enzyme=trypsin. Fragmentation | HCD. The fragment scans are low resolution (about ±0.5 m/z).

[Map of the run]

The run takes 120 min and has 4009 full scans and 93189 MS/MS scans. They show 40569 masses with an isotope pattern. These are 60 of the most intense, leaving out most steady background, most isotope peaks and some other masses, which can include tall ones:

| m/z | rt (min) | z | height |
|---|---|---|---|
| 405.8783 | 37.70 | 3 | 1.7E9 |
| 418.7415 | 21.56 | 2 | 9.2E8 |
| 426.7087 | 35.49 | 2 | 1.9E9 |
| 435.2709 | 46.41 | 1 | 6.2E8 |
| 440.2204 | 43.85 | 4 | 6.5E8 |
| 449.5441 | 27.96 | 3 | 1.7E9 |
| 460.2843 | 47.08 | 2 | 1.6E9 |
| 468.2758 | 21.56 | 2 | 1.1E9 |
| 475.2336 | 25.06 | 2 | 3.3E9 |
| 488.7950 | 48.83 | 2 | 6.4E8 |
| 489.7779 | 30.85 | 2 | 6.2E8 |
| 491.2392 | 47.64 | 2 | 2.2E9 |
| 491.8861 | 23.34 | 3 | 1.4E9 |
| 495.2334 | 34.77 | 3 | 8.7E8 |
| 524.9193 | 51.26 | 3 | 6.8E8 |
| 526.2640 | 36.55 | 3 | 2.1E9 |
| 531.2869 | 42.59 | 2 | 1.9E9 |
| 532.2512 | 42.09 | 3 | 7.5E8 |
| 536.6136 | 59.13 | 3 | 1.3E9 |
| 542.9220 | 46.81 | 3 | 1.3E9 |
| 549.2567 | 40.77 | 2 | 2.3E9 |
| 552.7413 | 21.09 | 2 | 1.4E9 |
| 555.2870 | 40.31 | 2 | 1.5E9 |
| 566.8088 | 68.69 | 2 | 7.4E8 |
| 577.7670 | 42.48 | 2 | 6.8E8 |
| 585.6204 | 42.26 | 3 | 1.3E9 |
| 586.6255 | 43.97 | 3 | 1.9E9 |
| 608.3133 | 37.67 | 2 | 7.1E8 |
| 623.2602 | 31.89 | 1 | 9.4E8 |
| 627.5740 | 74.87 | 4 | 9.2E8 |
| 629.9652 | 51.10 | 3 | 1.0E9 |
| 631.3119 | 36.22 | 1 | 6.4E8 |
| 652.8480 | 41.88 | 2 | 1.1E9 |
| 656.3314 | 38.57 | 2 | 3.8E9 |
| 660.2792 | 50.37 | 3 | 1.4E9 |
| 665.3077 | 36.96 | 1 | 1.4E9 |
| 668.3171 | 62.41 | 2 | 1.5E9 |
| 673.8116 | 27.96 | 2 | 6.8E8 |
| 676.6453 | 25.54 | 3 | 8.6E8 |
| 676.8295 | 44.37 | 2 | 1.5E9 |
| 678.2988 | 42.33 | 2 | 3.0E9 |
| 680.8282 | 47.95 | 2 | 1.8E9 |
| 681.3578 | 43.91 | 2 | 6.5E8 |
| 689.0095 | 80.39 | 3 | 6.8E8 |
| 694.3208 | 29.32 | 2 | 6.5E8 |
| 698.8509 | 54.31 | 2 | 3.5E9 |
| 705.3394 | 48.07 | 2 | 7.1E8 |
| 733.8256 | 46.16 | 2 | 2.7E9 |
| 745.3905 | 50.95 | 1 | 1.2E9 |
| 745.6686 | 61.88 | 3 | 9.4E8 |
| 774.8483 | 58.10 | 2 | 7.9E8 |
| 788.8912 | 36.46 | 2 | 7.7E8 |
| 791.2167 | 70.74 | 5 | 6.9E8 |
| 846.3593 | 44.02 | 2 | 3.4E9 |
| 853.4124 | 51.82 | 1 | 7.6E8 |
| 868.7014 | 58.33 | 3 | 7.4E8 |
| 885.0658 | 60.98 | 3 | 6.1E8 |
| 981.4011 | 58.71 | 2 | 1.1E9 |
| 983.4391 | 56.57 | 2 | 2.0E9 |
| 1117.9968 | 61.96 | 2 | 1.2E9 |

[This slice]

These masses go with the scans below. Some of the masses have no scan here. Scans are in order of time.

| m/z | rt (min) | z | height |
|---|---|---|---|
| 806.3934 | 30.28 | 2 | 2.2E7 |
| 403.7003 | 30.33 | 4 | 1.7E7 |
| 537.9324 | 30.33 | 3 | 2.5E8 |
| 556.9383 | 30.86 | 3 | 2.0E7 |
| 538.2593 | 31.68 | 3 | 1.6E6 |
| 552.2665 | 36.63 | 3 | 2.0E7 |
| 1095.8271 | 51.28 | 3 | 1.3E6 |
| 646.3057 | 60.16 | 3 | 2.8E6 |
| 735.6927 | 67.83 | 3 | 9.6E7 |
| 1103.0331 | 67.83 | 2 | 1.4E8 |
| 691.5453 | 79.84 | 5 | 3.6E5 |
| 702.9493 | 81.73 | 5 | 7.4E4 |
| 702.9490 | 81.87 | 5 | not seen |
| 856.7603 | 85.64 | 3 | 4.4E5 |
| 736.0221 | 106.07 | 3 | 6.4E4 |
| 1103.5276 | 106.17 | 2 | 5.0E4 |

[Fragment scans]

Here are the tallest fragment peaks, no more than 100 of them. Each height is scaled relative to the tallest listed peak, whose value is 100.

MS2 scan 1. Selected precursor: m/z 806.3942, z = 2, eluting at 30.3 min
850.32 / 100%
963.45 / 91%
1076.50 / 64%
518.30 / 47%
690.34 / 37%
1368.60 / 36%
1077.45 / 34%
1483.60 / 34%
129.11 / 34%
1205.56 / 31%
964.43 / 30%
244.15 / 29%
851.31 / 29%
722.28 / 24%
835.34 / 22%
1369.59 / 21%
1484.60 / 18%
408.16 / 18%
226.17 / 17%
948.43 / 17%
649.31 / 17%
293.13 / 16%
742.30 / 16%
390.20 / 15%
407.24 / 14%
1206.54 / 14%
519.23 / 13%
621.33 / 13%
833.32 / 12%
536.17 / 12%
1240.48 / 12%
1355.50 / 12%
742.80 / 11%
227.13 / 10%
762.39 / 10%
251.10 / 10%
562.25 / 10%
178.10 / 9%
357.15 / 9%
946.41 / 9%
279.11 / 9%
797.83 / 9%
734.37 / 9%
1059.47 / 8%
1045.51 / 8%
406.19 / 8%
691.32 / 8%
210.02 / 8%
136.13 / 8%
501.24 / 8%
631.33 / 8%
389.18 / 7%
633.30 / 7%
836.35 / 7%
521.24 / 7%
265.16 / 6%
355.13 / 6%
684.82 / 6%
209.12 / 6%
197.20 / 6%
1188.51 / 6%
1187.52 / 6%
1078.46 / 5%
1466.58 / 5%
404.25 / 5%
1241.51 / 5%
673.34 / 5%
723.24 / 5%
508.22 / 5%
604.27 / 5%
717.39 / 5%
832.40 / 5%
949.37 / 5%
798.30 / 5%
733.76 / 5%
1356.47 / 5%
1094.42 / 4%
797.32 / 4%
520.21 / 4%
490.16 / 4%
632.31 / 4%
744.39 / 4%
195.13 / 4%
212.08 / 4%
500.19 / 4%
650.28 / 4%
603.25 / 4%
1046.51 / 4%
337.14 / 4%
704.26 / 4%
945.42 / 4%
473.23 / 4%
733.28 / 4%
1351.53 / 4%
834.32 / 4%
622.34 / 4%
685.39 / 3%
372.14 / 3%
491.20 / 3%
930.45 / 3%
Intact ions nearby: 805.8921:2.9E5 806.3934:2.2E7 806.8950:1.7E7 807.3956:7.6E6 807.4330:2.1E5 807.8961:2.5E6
Assigned peaks: 850.32 [y7+], 963.45 [y8+], 1076.50 [y9+], 518.30 [y4+], 690.34 [y6+], 1368.60 [y11+], 1077.45 [y9+ iso1], 1483.60 [y12+], 129.11 [y1-H2O+], 1205.56 [y10+], 964.43 [y8+ iso1], 244.15 [b2+], 851.31 [y7+ iso1], 1369.59 [y11+ iso1], 1484.60 [y12+ iso1], 226.17 [b2-H2O+], 649.31 [b5+], 742.30 [y12++], 390.20 [b3-NH3+], 407.24 [b3+], 1206.54 [y10+ iso1], 621.33 [a5+], 833.32 [y7-NH3+], 536.17 [b4+], 762.39 [b6+], 946.41 [y8-NH3+], 734.37 [a6+], 1059.47 [y9-NH3+], 691.32 [y6+ iso1], 136.13 [imm. Y], 501.24 [y4-NH3+], 631.33 [b5-H2O+], 389.18 [b3-H2O+], 633.30 [y5+], 684.82 [y11++], 1188.51 [y10-NH3+], 1187.52 [y10-H2O+], 1466.58 [y12-NH3+], 404.25 [y3+], 673.34 [y6-NH3+], 508.22 [a4+], 832.40 [y7-H2O+], 1094.42 [b9+], 744.39 [b6-H2O+], 500.19 [y4-H2O+], 650.28 [b5+ iso1], 603.25 [y10++], 945.42 [y8-H2O+], 1351.53 [y11-NH3+], 834.32 [y7-NH3+ iso1]
Sequences that fit: {"KDYELLC[+57.0215]GDNTRK": "almost certain"}

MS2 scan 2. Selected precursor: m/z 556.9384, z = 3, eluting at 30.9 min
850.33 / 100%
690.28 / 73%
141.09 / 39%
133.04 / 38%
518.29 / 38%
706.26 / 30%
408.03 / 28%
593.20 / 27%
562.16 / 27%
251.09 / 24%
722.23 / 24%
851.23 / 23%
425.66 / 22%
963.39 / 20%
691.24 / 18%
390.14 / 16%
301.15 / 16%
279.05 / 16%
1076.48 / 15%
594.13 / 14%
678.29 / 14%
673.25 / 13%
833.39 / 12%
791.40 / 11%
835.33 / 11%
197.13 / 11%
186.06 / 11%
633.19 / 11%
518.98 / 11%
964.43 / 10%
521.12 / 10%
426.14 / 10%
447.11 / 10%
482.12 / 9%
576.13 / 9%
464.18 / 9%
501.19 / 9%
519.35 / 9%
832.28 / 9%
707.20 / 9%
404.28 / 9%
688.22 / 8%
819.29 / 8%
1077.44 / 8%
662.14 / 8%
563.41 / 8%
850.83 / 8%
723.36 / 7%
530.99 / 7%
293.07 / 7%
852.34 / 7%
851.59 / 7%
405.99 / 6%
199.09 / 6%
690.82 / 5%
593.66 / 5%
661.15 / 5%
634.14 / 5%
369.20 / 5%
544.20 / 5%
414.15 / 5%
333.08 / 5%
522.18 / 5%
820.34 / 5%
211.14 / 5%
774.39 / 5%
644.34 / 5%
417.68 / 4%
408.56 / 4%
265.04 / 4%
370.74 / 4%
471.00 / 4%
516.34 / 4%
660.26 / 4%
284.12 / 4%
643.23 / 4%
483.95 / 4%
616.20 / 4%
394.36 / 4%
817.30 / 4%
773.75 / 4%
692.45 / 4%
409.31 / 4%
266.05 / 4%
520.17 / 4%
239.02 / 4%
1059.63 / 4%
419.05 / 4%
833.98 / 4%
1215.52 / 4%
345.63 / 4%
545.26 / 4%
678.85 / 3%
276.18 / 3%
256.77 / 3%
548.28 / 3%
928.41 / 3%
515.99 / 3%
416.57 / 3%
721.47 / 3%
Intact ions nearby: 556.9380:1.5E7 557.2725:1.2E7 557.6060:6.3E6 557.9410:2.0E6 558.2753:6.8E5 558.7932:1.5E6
Compared with scan 1, the neutral mass is about 57.02 Da heavier. Recurring here: that scan's y3+, y4+, y6+, y7+, y8+ and y9+. Moved by the same mass: scan 1's b2+ to 301.15, b3+ to 464.18, b4+ to 593.20, b5+ to 706.26, b6+ to 819.29.
Assigned peaks: 850.33 [y7+], 690.28 [y6+], 518.29 [y4+], 706.26 [b5+], 593.20 [b4+], 425.66 [y7++], 963.39 [y8+], 301.15 [b2+], 1076.48 [y9+], 678.29 [a5+], 673.25 [y6-NH3+], 186.06 [b1+], 633.19 [y5+ or b10++], 518.98 [b8++], 964.43 [y8+ iso1], 447.11 [b3-NH3+], 482.12 [y8++], 576.13 [b4-NH3+ or b9++], 464.18 [b3+], 501.19 [y4-NH3+], 832.28 [y7-H2O+], 707.20 [b5+ iso1], 404.28 [y3+], 688.22 [b5-H2O+], 819.29 [b6+], 1077.44 [y9+ iso1], 820.34 [b6+ iso1], 345.63 [y6++]
Sequences that fit: {"[+57.0215]-KDYELLC[+57.0215]GDNTRK": "more likely than not", "K[+57.0215]DYELLC[+57.0215]GDNTRK": "less likely"}
The fragments leave the site open.

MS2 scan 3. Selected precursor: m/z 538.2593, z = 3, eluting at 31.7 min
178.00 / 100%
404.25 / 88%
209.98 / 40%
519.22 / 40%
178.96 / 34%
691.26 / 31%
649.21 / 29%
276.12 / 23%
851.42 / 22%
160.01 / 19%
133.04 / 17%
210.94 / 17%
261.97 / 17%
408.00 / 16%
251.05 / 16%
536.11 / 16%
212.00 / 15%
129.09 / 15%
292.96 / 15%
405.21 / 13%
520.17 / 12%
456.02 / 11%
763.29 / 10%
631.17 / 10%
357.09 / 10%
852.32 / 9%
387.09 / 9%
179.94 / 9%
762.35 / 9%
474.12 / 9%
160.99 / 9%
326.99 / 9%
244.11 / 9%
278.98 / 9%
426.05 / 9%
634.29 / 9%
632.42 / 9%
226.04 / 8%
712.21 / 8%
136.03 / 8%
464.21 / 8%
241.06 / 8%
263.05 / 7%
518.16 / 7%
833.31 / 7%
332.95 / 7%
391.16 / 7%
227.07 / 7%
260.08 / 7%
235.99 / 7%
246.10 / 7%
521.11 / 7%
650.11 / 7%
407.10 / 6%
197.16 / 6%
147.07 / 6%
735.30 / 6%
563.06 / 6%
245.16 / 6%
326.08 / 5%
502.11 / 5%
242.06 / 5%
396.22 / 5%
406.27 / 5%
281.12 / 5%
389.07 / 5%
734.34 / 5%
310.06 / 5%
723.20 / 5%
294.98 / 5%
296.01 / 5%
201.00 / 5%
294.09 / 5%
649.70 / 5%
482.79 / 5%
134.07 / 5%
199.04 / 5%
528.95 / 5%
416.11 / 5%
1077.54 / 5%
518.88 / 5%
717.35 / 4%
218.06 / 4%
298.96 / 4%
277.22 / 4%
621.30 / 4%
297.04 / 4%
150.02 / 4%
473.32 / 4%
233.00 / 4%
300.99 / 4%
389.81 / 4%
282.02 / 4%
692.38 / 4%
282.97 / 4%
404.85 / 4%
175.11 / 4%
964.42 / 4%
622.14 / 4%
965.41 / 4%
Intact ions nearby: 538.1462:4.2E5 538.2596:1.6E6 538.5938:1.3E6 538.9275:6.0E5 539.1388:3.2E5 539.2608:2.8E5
Compared with scan 1, this peptide measures about 0.98 Da heavier. The peaks in common include that scan's b2+, b3+, b4+, b5+, b6+ and y3+.
Assigned peaks: 404.25 [y3+], 519.22 [y4+], 691.26 [y6+], 649.21 [b5+], 851.42 [y7+], 536.11 [b4+], 129.09 [y1-H2O+], 520.17 [y4+ iso1], 631.17 [b5-H2O+], 852.32 [y7+ iso1], 387.09 [y3-NH3+], 762.35 [b6+], 244.11 [b2+], 426.05 [y7++], 634.29 [y5+], 226.04 [b2-H2O+], 136.03 [imm. Y], 518.16 [b4-H2O+], 407.10 [b3+], 147.07 [y1+], 482.79 [y8++], 1077.54 [y9+], 692.38 [y6+ iso1], 964.42 [y8+]
Sequences that fit: {"KDYELLC[+57.0215]GDN[+0.9840]TRK": "almost certain"}

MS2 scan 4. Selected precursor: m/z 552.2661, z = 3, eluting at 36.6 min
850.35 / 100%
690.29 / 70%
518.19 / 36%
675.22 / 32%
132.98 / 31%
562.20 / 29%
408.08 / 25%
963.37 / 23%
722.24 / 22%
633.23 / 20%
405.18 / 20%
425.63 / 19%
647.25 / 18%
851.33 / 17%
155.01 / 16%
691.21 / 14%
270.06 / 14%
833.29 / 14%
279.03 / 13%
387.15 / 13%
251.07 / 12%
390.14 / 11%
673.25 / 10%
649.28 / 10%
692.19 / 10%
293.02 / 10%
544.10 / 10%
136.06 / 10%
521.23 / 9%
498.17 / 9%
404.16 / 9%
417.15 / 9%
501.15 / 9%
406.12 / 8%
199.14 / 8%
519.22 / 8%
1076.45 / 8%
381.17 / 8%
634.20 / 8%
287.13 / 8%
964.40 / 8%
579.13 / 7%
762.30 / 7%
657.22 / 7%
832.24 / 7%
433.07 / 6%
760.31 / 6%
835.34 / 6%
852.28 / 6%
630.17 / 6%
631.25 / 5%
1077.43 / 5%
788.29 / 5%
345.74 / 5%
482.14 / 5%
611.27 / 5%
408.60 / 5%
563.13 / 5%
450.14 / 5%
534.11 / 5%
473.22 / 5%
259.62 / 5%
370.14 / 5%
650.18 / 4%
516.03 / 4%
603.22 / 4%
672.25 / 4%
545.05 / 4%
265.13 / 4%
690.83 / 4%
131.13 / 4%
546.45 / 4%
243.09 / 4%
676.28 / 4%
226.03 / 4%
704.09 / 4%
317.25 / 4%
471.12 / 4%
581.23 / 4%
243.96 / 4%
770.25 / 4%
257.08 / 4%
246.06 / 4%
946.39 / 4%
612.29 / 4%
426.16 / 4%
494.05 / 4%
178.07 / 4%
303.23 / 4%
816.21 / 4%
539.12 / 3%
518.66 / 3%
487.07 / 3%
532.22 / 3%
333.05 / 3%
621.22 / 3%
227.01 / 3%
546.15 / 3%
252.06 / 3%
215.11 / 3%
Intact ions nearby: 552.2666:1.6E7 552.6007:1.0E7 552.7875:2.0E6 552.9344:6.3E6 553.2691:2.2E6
Compared with scan 1, this peptide measures about 43.00 Da heavier. The peaks in common include that scan's y3+, y4+, y5+, y6+, y7+, y8+, y9+ and y10++. Shifted by that mass: scan 1's b2+ to 287.13, b3+ to 450.14, b4+ to 579.13.
Assigned peaks: 850.35 [y7+], 690.29 [y6+], 518.19 [y4+], 675.22 [b5-NH3+], 562.20 [b4-NH3+], 963.37 [y8+], 633.23 [y5+], 425.63 [y7++], 851.33 [y7+ iso1], 270.06 [b2-NH3+], 833.29 [y7-NH3+], 387.15 [y3-NH3+], 673.25 [y6-NH3+], 136.06 [imm. Y], 404.16 [y3+], 501.15 [y4-NH3+], 1076.45 [y9+], 634.20 [y5+ iso1], 287.13 [b2+], 964.40 [y8+ iso1], 579.13 [b4+], 433.07 [b3-NH3+], 1077.43 [y9+ iso1], 345.74 [y6++], 482.14 [y8++], 563.13 [b4-NH3+ iso1], 450.14 [b3+], 603.22 [y10++], 676.28 [b5-NH3+ iso1], 303.23 [y2+]
Sequences that fit: {"[+43.0058]-KDYELLC[+57.0215]GDNTRK": "highly likely"}

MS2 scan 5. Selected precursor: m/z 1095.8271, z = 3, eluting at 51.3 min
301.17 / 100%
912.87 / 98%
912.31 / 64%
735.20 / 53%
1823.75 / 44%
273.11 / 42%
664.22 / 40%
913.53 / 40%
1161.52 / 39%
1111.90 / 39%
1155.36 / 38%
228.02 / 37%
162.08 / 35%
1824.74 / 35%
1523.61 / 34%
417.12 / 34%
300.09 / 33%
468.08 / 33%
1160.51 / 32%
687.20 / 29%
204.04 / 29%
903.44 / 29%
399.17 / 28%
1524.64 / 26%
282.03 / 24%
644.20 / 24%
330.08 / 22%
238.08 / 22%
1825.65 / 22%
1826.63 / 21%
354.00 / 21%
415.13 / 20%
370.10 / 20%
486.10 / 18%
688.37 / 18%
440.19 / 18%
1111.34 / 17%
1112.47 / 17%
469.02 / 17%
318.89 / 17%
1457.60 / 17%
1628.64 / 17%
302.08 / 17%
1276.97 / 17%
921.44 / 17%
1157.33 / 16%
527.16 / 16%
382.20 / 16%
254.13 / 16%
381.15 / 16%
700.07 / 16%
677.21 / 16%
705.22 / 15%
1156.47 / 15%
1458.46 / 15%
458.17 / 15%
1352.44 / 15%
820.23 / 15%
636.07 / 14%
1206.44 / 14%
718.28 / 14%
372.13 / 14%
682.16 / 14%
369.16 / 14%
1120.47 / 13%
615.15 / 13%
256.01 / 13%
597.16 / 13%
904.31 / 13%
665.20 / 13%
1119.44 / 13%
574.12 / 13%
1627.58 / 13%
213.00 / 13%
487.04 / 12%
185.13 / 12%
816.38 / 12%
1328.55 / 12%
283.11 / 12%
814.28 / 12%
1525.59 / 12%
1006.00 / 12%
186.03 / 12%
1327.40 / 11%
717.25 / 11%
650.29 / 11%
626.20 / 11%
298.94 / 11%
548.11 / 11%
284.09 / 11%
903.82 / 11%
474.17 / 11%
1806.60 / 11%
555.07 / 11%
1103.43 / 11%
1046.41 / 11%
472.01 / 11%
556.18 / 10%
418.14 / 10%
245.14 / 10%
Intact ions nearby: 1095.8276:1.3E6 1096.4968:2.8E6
Assigned peaks: 301.17 [y3+], 912.87 [y18++], 735.20 [b7+], 1823.75 [y18+], 273.11 [b2+], 664.22 [b6+], 1161.52 [b11+], 1111.90 [y22++], 1155.36 [y23++], 1824.74 [y18+ iso1], 417.12 [b4+], 1160.51 [y12+], 687.20 [y7+], 204.04 [y2+], 903.44 [y9+], 399.17 [b4-H2O+], 330.08 [b3+], 415.13 [y4+], 486.10 [b5-H2O+], 1457.60 [y14+], 1458.46 [y14+ iso1], 256.01 [b2-NH3+], 665.20 [b6+ iso1], 1627.58 [y16+], 816.38 [y8+], 814.28 [y16++], 717.25 [b7-H2O+], 1103.43 [y11+], 1046.41 [b10-H2O+], 418.14 [b4+ iso1], 245.14 [a2+]
Sequences that fit: {"[+57.0215]-SQGSSC[+57.0215]ALESPDSVPVGIC[+57.0215]HGSLSESQGNPGK": "more likely than not"}

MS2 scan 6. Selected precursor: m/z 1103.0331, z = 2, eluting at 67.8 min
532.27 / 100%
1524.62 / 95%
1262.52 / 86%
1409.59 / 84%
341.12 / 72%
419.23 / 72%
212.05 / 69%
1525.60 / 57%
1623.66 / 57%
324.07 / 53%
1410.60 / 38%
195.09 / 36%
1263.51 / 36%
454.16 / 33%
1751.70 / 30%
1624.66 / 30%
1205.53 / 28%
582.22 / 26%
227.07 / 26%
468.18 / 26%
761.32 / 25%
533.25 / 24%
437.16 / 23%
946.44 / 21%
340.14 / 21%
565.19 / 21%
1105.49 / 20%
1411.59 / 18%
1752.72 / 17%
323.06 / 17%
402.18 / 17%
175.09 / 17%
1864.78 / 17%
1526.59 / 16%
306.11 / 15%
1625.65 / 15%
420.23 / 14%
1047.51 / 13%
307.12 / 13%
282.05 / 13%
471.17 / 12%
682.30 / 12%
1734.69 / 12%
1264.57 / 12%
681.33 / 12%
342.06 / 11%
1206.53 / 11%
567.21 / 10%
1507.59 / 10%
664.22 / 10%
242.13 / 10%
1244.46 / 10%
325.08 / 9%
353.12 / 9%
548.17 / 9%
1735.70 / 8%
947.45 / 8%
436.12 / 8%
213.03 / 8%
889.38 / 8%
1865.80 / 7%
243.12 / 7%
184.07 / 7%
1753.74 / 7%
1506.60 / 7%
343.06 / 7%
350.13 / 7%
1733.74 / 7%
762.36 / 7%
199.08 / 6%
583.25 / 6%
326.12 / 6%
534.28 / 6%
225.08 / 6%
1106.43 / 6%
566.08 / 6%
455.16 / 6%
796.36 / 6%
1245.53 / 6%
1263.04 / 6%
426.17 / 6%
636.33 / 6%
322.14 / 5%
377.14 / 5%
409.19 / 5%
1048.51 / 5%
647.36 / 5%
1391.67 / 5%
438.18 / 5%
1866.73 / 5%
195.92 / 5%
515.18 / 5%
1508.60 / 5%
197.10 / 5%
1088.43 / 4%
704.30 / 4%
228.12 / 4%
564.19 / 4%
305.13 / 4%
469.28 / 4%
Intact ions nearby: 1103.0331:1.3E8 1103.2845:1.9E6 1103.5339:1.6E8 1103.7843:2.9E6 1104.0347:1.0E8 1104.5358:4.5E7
Assigned peaks: 532.27 [y4+], 1524.62 [y15+], 1262.52 [y13+], 1409.59 [y14+], 341.12 [b3+], 419.23 [y3+], 212.05 [b2+], 1525.60 [y15+ iso1], 1623.66 [y16+], 324.07 [b3-NH3+], 1410.60 [y14+ iso1], 195.09 [b2-NH3+], 454.16 [b4+], 1751.70 [y17+], 1624.66 [y16+ iso1], 1205.53 [y12+], 582.22 [b5+], 761.32 [y7+], 533.25 [y4+ iso1], 437.16 [b4-NH3+], 946.44 [y9+], 565.19 [b5-NH3+], 1752.72 [y17+ iso1], 323.06 [b3-H2O+], 402.18 [y3-NH3+], 175.09 [y1+], 1864.78 [y18+], 420.23 [y3+ iso1], 1047.51 [y10+], 1734.69 [y17-NH3+], 681.33 [b6+], 1206.53 [y12+ iso1], 1507.59 [y15-NH3+], 664.22 [b6-NH3+], 1244.46 [y13-H2O+], 1735.70 [y17-NH3+ iso1], 947.45 [y9+ iso1], 436.12 [b4-H2O+], 889.38 [y8+], 184.07 [a2+], 1506.60 [y15-H2O+], 1733.74 [y17-H2O+], 762.36 [y7+ iso1], 583.25 [b5+ iso1], 566.08 [b5-NH3+ iso1], 455.16 [b4+ iso1], 796.36 [b7+], 426.17 [a4+], 322.14 [y2+], 1048.51 [y10+ iso1], 647.36 [y5+], 1391.67 [y14-H2O+], 438.18 [b4-NH3+ iso1], 1508.60 [y15-NH3+ iso1], 704.30 [y6+], 564.19 [b5-H2O+], 305.13 [y2-NH3+]
Sequences that fit: {"NPELQVDFGTGTGQGGDIPFR": "almost certain"}

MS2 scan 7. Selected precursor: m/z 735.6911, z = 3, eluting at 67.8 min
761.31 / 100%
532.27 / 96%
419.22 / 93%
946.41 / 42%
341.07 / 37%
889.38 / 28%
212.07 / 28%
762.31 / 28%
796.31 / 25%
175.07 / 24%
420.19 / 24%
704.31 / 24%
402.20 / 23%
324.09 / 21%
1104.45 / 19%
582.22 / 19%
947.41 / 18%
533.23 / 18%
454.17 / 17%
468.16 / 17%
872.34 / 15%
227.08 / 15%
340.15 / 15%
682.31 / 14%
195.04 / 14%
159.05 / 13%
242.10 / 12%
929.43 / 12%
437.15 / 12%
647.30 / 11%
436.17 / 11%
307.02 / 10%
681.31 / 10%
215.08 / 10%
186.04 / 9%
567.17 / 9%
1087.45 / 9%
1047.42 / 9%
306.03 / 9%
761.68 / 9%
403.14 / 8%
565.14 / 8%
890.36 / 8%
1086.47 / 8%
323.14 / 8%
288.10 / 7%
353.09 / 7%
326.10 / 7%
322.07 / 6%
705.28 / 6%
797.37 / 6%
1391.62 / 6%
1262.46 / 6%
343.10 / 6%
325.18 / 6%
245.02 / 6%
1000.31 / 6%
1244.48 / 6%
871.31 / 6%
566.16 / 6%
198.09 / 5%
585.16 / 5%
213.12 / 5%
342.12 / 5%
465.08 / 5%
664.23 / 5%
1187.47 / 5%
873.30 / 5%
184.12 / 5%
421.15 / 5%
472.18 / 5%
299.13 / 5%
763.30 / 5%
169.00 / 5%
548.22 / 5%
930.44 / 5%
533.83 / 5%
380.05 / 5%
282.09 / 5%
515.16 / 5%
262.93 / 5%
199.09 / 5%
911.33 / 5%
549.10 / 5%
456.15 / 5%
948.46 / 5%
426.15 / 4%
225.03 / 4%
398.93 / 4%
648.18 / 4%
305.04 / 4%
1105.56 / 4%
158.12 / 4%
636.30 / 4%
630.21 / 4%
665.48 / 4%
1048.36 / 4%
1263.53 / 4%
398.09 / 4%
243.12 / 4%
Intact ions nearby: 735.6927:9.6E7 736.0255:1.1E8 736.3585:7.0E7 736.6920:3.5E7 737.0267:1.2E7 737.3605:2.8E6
Same neutral mass as scan 6, in a different charge state and at about the same time. Shared peaks include scan 6's y4+, y5+, y6+, y7+, y8+, y9+, y10+ and y13+.
Assigned peaks: 761.31 [y7+], 532.27 [y4+], 419.22 [y3+], 946.41 [y9+], 341.07 [b3+], 889.38 [y8+], 212.07 [b2+], 796.31 [b7+], 175.07 [y1+], 420.19 [y3+ iso1], 704.31 [y6+], 402.20 [y3-NH3+], 324.09 [b3-NH3+ or y5++], 1104.45 [y11+], 582.22 [b5+], 947.41 [y9+ iso1], 533.23 [y4+ iso1], 454.17 [b4+], 872.34 [y8-NH3+], 195.04 [b2-NH3+], 929.43 [y9-NH3+], 437.15 [b4-NH3+], 647.30 [y5+], 436.17 [b4-H2O+], 681.31 [b6+], 1087.45 [y11-NH3+], 1047.42 [y10+], 403.14 [y3-NH3+ iso1], 565.14 [b5-NH3+], 890.36 [y8+ iso1], 1086.47 [y11-H2O+], 323.14 [b3-H2O+], 322.07 [y2+], 797.37 [b7+ iso1], 1391.62 [y14-H2O+], 1262.46 [y13+], 664.23 [b6-NH3+], 1187.47 [y12-H2O+], 873.30 [y8-NH3+ iso1], 184.12 [a2+], 930.44 [y9-NH3+ iso1], 426.15 [a4+], 648.18 [y5+ iso1], 1105.56 [y11+ iso1], 1048.36 [y10+ iso1], 1263.53 [y13+ iso1]
Sequences that fit: {"NPELQVDFGTGTGQGGDIPFR": "almost certain"}

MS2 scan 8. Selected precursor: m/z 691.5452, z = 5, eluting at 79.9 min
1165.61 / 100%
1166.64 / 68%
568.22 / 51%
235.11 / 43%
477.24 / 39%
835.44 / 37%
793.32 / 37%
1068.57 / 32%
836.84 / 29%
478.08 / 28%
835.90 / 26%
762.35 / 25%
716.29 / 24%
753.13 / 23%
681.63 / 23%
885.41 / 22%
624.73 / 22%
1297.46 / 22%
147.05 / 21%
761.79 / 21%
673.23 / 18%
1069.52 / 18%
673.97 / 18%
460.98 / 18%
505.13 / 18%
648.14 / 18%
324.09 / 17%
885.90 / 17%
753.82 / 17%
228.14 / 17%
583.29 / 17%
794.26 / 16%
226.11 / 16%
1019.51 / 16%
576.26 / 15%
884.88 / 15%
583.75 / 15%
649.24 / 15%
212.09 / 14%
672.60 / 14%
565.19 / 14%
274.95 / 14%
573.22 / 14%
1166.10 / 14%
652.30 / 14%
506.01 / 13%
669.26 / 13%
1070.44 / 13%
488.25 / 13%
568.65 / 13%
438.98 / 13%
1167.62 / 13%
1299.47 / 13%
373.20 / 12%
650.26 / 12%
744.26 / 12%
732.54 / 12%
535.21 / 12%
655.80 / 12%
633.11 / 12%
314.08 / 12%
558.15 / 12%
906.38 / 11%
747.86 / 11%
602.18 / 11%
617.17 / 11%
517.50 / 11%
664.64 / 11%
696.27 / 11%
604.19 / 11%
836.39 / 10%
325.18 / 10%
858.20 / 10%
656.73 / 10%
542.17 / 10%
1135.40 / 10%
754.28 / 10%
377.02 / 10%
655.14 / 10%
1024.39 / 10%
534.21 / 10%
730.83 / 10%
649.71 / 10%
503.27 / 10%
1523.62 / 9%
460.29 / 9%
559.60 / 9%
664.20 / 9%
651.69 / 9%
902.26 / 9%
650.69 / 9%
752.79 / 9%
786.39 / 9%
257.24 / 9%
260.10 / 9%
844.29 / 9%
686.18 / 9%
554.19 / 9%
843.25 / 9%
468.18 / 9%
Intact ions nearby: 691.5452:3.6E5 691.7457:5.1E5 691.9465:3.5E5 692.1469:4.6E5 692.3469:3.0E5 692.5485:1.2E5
Assigned peaks: 1165.61 [y10+], 568.22 [b10++], 235.11 [b2+], 835.44 [y14++], 1068.57 [y9+], 885.41 [y15++], 624.73 [b11++], 147.05 [y1+], 761.79 [b13++], 1069.52 [y9+ iso1], 583.29 [y5-H2O+ or y10++], 576.26 [b5+], 488.25 [y4+], 373.20 [y3+], 744.26 [b7-NH3+], 633.11 [b6+], 314.08 [b3-H2O+], 558.15 [b5-H2O+], 1135.40 [b10+], 260.10 [y2+], 843.25 [b14++]
Sequences that fit: {"HPPEDGKPNYLNC[+57.0215]YVYGFHPPQIEIDLLK": "almost certain"}

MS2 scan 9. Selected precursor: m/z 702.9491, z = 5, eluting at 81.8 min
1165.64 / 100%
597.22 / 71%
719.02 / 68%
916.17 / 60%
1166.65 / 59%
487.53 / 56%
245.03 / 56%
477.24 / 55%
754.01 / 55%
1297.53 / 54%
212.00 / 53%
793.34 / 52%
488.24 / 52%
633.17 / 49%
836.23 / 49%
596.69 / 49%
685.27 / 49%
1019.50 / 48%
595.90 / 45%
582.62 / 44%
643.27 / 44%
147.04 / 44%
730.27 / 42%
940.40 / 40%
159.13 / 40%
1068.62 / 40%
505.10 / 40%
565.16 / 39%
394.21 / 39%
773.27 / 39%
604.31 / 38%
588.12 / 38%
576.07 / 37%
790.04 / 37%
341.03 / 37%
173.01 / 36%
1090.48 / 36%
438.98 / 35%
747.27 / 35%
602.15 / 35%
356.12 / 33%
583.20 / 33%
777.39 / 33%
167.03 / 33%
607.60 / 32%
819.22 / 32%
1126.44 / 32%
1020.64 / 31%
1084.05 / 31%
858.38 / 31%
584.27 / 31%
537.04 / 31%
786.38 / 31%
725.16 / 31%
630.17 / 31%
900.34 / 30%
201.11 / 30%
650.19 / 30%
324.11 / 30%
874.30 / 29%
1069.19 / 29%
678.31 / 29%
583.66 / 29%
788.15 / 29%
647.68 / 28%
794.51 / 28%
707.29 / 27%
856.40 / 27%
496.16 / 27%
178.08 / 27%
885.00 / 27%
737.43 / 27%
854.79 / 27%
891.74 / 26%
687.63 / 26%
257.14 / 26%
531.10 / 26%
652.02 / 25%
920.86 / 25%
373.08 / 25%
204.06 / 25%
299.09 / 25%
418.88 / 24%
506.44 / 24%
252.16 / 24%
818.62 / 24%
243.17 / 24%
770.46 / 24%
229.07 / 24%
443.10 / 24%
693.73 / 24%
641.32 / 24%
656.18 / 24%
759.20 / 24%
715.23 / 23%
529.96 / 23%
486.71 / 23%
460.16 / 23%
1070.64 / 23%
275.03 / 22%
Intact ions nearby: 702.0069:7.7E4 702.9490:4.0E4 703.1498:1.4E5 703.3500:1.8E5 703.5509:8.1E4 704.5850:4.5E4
Assigned peaks: 1165.64 [y10+], 1166.65 [y10+ iso1], 488.24 [y4+], 633.17 [b5+], 596.69 [b10++], 147.04 [y1+], 730.27 [y6+], 1068.62 [y9+], 167.03 [a1+], 885.00 [y15++], 652.02 [y11++], 373.08 [y3+], 243.17 [y2-NH3+]
Sequences that fit: {"[+57.0215]-HPPEDGKPNYLNC[+57.0215]YVYGFHPPQIEIDLLK": "about even", "HPPEDGK[+57.0215]PNYLNC[+57.0215]YVYGFHPPQIEIDLLK": "less likely", "H[+57.0215]PPEDGKPNYLNC[+57.0215]YVYGFHPPQIEIDLLK": "less likely"}
The fragments leave the site open.

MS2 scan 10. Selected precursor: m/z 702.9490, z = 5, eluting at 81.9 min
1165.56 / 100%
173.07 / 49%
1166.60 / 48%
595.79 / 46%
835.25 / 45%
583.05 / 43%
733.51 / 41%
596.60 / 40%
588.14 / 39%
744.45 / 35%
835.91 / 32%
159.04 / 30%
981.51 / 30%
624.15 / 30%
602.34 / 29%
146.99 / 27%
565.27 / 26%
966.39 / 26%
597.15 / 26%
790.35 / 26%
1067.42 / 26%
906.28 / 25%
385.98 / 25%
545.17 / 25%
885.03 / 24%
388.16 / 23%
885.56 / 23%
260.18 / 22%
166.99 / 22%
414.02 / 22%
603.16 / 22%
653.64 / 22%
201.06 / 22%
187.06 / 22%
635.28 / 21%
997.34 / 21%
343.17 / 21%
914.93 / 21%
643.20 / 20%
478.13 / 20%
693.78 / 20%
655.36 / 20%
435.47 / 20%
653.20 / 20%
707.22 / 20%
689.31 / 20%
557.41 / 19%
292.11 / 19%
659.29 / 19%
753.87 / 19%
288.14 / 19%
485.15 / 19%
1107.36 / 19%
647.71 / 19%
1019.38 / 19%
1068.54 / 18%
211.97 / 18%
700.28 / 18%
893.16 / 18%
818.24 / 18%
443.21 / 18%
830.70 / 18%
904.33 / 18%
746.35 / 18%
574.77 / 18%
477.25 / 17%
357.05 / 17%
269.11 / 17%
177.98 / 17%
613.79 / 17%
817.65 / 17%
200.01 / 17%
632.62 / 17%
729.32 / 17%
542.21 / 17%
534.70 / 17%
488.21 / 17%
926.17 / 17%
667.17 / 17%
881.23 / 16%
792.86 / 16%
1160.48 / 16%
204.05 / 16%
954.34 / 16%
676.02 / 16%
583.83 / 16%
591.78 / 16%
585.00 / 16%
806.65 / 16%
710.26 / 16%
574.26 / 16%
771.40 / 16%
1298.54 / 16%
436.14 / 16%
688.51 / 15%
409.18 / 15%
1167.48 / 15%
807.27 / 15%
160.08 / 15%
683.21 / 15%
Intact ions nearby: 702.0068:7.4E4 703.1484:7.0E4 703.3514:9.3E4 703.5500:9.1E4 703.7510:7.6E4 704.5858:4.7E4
Assigned peaks: 1165.56 [y10+], 1166.60 [y10+ iso1], 835.25 [y14++], 146.99 [y1+], 790.35 [b13++ or a7+], 885.03 [y15++], 260.18 [y2+], 292.11 [b2+], 818.24 [b7+], 488.21 [y4+]
Sequences that fit: {"[+57.0215]-HPPEDGKPNYLNC[+57.0215]YVYGFHPPQIEIDLLK": "less likely", "H[+57.0215]PPEDGKPNYLNC[+57.0215]YVYGFHPPQIEIDLLK": "less likely"}
The fragments leave the site open.

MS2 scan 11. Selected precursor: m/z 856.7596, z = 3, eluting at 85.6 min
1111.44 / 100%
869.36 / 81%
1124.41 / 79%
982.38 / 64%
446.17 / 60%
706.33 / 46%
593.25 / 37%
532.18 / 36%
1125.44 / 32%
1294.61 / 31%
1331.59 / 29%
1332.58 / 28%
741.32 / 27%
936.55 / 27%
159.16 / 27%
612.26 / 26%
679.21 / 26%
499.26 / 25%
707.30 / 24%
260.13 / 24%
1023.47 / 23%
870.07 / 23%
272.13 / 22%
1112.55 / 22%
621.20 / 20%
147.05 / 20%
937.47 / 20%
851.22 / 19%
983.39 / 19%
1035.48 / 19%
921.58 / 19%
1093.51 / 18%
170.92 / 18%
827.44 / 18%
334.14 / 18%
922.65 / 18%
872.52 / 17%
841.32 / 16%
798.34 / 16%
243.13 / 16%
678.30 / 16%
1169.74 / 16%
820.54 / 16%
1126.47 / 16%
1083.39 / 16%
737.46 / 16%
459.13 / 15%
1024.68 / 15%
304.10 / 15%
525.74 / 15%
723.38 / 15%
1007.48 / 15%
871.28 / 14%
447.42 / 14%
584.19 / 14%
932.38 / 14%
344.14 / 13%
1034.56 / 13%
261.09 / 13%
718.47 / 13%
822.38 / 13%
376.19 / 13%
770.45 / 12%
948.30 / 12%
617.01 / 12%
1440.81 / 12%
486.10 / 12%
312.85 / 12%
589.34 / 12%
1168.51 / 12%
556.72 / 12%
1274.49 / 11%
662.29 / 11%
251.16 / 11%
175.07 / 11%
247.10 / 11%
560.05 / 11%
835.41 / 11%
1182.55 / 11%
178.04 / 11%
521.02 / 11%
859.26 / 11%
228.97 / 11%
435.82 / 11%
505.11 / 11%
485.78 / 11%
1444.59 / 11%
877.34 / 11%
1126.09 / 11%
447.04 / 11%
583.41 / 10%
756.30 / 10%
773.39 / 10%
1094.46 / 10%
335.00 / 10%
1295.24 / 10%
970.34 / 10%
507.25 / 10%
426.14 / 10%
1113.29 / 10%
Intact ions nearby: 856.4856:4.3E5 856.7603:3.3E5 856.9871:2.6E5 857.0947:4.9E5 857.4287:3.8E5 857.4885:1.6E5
Assigned peaks: 1111.44 [b10+], 869.36 [b8+], 1124.41 [y9+], 982.38 [b9+], 446.17 [y3+], 706.33 [y5+], 593.25 [y4+], 1125.44 [y9+ iso1], 1294.61 [y11+], 1331.59 [b12+], 1332.58 [b12+ iso1], 741.32 [b6+], 936.55 [y7+], 159.16 [imm. W], 612.26 [b5+], 499.26 [b4+], 707.30 [y5+ iso1], 260.13 [y2+], 1023.47 [y8+], 1112.55 [b10+ iso1], 147.05 [y1+], 937.47 [y7+ iso1], 983.39 [b9+ iso1], 1035.48 [y18++], 1093.51 [b10-H2O+], 334.14 [a3+], 798.34 [b7+], 243.13 [y2-NH3+ or b2-H2O+], 932.38 [b17++], 344.14 [b3-H2O+], 1274.49 [b11+], 1444.59 [b13+], 447.04 [y3+ iso1], 773.39 [b14++], 1094.46 [b10-H2O+ iso1]
Sequences that fit: {"YPTHIEGALEYGITSDDLFWLK": "highly likely", "YPTHIEGALEYGITSDDIFWLK": "less likely"}
Mass alone cannot separate the I and L versions.

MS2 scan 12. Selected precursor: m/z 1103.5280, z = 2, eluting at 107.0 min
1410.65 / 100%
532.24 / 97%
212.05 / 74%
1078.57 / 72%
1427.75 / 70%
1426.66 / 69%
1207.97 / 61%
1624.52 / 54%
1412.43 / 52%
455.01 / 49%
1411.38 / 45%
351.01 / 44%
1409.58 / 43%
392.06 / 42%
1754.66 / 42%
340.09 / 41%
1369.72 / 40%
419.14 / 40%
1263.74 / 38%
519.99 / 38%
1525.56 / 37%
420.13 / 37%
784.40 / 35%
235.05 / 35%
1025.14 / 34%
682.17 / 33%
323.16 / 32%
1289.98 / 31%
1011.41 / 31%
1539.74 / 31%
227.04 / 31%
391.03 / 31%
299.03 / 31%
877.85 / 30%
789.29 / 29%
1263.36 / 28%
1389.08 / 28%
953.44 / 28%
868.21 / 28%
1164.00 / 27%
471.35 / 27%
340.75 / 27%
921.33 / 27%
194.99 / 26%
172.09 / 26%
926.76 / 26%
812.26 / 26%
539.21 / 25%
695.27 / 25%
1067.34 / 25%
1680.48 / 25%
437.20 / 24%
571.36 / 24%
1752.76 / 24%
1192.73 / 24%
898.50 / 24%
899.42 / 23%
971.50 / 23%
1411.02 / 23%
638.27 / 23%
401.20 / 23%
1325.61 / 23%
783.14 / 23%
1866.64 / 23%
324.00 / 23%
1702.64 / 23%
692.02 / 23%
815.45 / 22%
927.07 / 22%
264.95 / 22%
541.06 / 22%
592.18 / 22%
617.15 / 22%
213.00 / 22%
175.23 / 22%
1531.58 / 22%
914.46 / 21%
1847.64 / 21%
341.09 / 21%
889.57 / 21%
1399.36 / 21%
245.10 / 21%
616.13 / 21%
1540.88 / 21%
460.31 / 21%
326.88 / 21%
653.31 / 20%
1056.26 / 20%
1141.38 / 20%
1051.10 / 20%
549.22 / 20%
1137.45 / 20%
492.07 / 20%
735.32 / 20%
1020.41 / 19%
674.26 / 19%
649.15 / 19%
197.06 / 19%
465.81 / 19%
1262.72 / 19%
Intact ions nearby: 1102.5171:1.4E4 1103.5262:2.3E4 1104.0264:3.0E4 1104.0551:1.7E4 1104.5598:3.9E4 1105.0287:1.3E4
Assigned peaks: 1410.65 [y14+], 532.24 [y4+], 212.05 [b2+], 1624.52 [y16+], 419.14 [y3+], 1263.74 [y13+], 1525.56 [y15+], 323.16 [b3-H2O+], 194.99 [b2-NH3+], 437.20 [b4-NH3+], 1752.76 [y17+], 401.20 [y3-H2O+], 1866.64 [b19-H2O+], 175.23 [y1+], 653.31 [a6+], 1141.38 [b11-NH3+]
Sequences that fit: {"NPELQVDFGTGTGEGGDIPFR": "highly likely"}

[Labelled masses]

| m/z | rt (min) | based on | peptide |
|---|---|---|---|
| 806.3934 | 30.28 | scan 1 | KDYELLC[+57.0215]GDNTRK |
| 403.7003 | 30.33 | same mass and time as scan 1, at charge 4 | KDYELLC[+57.0215]GDNTRK |
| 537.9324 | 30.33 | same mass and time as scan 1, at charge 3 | KDYELLC[+57.0215]GDNTRK |
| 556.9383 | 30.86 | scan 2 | [+57.0215]-KDYELLC[+57.0215]GDNTRK (site uncertain) |
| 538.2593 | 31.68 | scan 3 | KDYELLC[+57.0215]GDN[+0.9840]TRK |
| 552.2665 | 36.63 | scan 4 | [+43.0058]-KDYELLC[+57.0215]GDNTRK |
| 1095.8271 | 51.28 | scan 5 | [+57.0215]-SQGSSC[+57.0215]ALESPDSVPVGIC[+57.0215]HGSLSESQGNPGK (uncertain) |
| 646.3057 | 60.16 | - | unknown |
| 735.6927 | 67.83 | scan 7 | NPELQVDFGTGTGQGGDIPFR |
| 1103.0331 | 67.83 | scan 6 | NPELQVDFGTGTGQGGDIPFR |
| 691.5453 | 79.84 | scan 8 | HPPEDGKPNYLNC[+57.0215]YVYGFHPPQIEIDLLK |
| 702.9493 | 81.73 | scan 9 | [+57.0215]-HPPEDGKPNYLNC[+57.0215]YVYGFHPPQIEIDLLK (only a guess) |
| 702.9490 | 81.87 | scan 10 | [+57.0215]-HPPEDGKPNYLNC[+57.0215]YVYGFHPPQIEIDLLK (only a guess) |
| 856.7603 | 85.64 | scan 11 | YPTHIEGALEYGITSDDLFWLK |
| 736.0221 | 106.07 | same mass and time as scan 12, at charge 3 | NPELQVDFGTGTGEGGDIPFR |
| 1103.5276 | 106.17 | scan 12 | NPELQVDFGTGTGEGGDIPFR |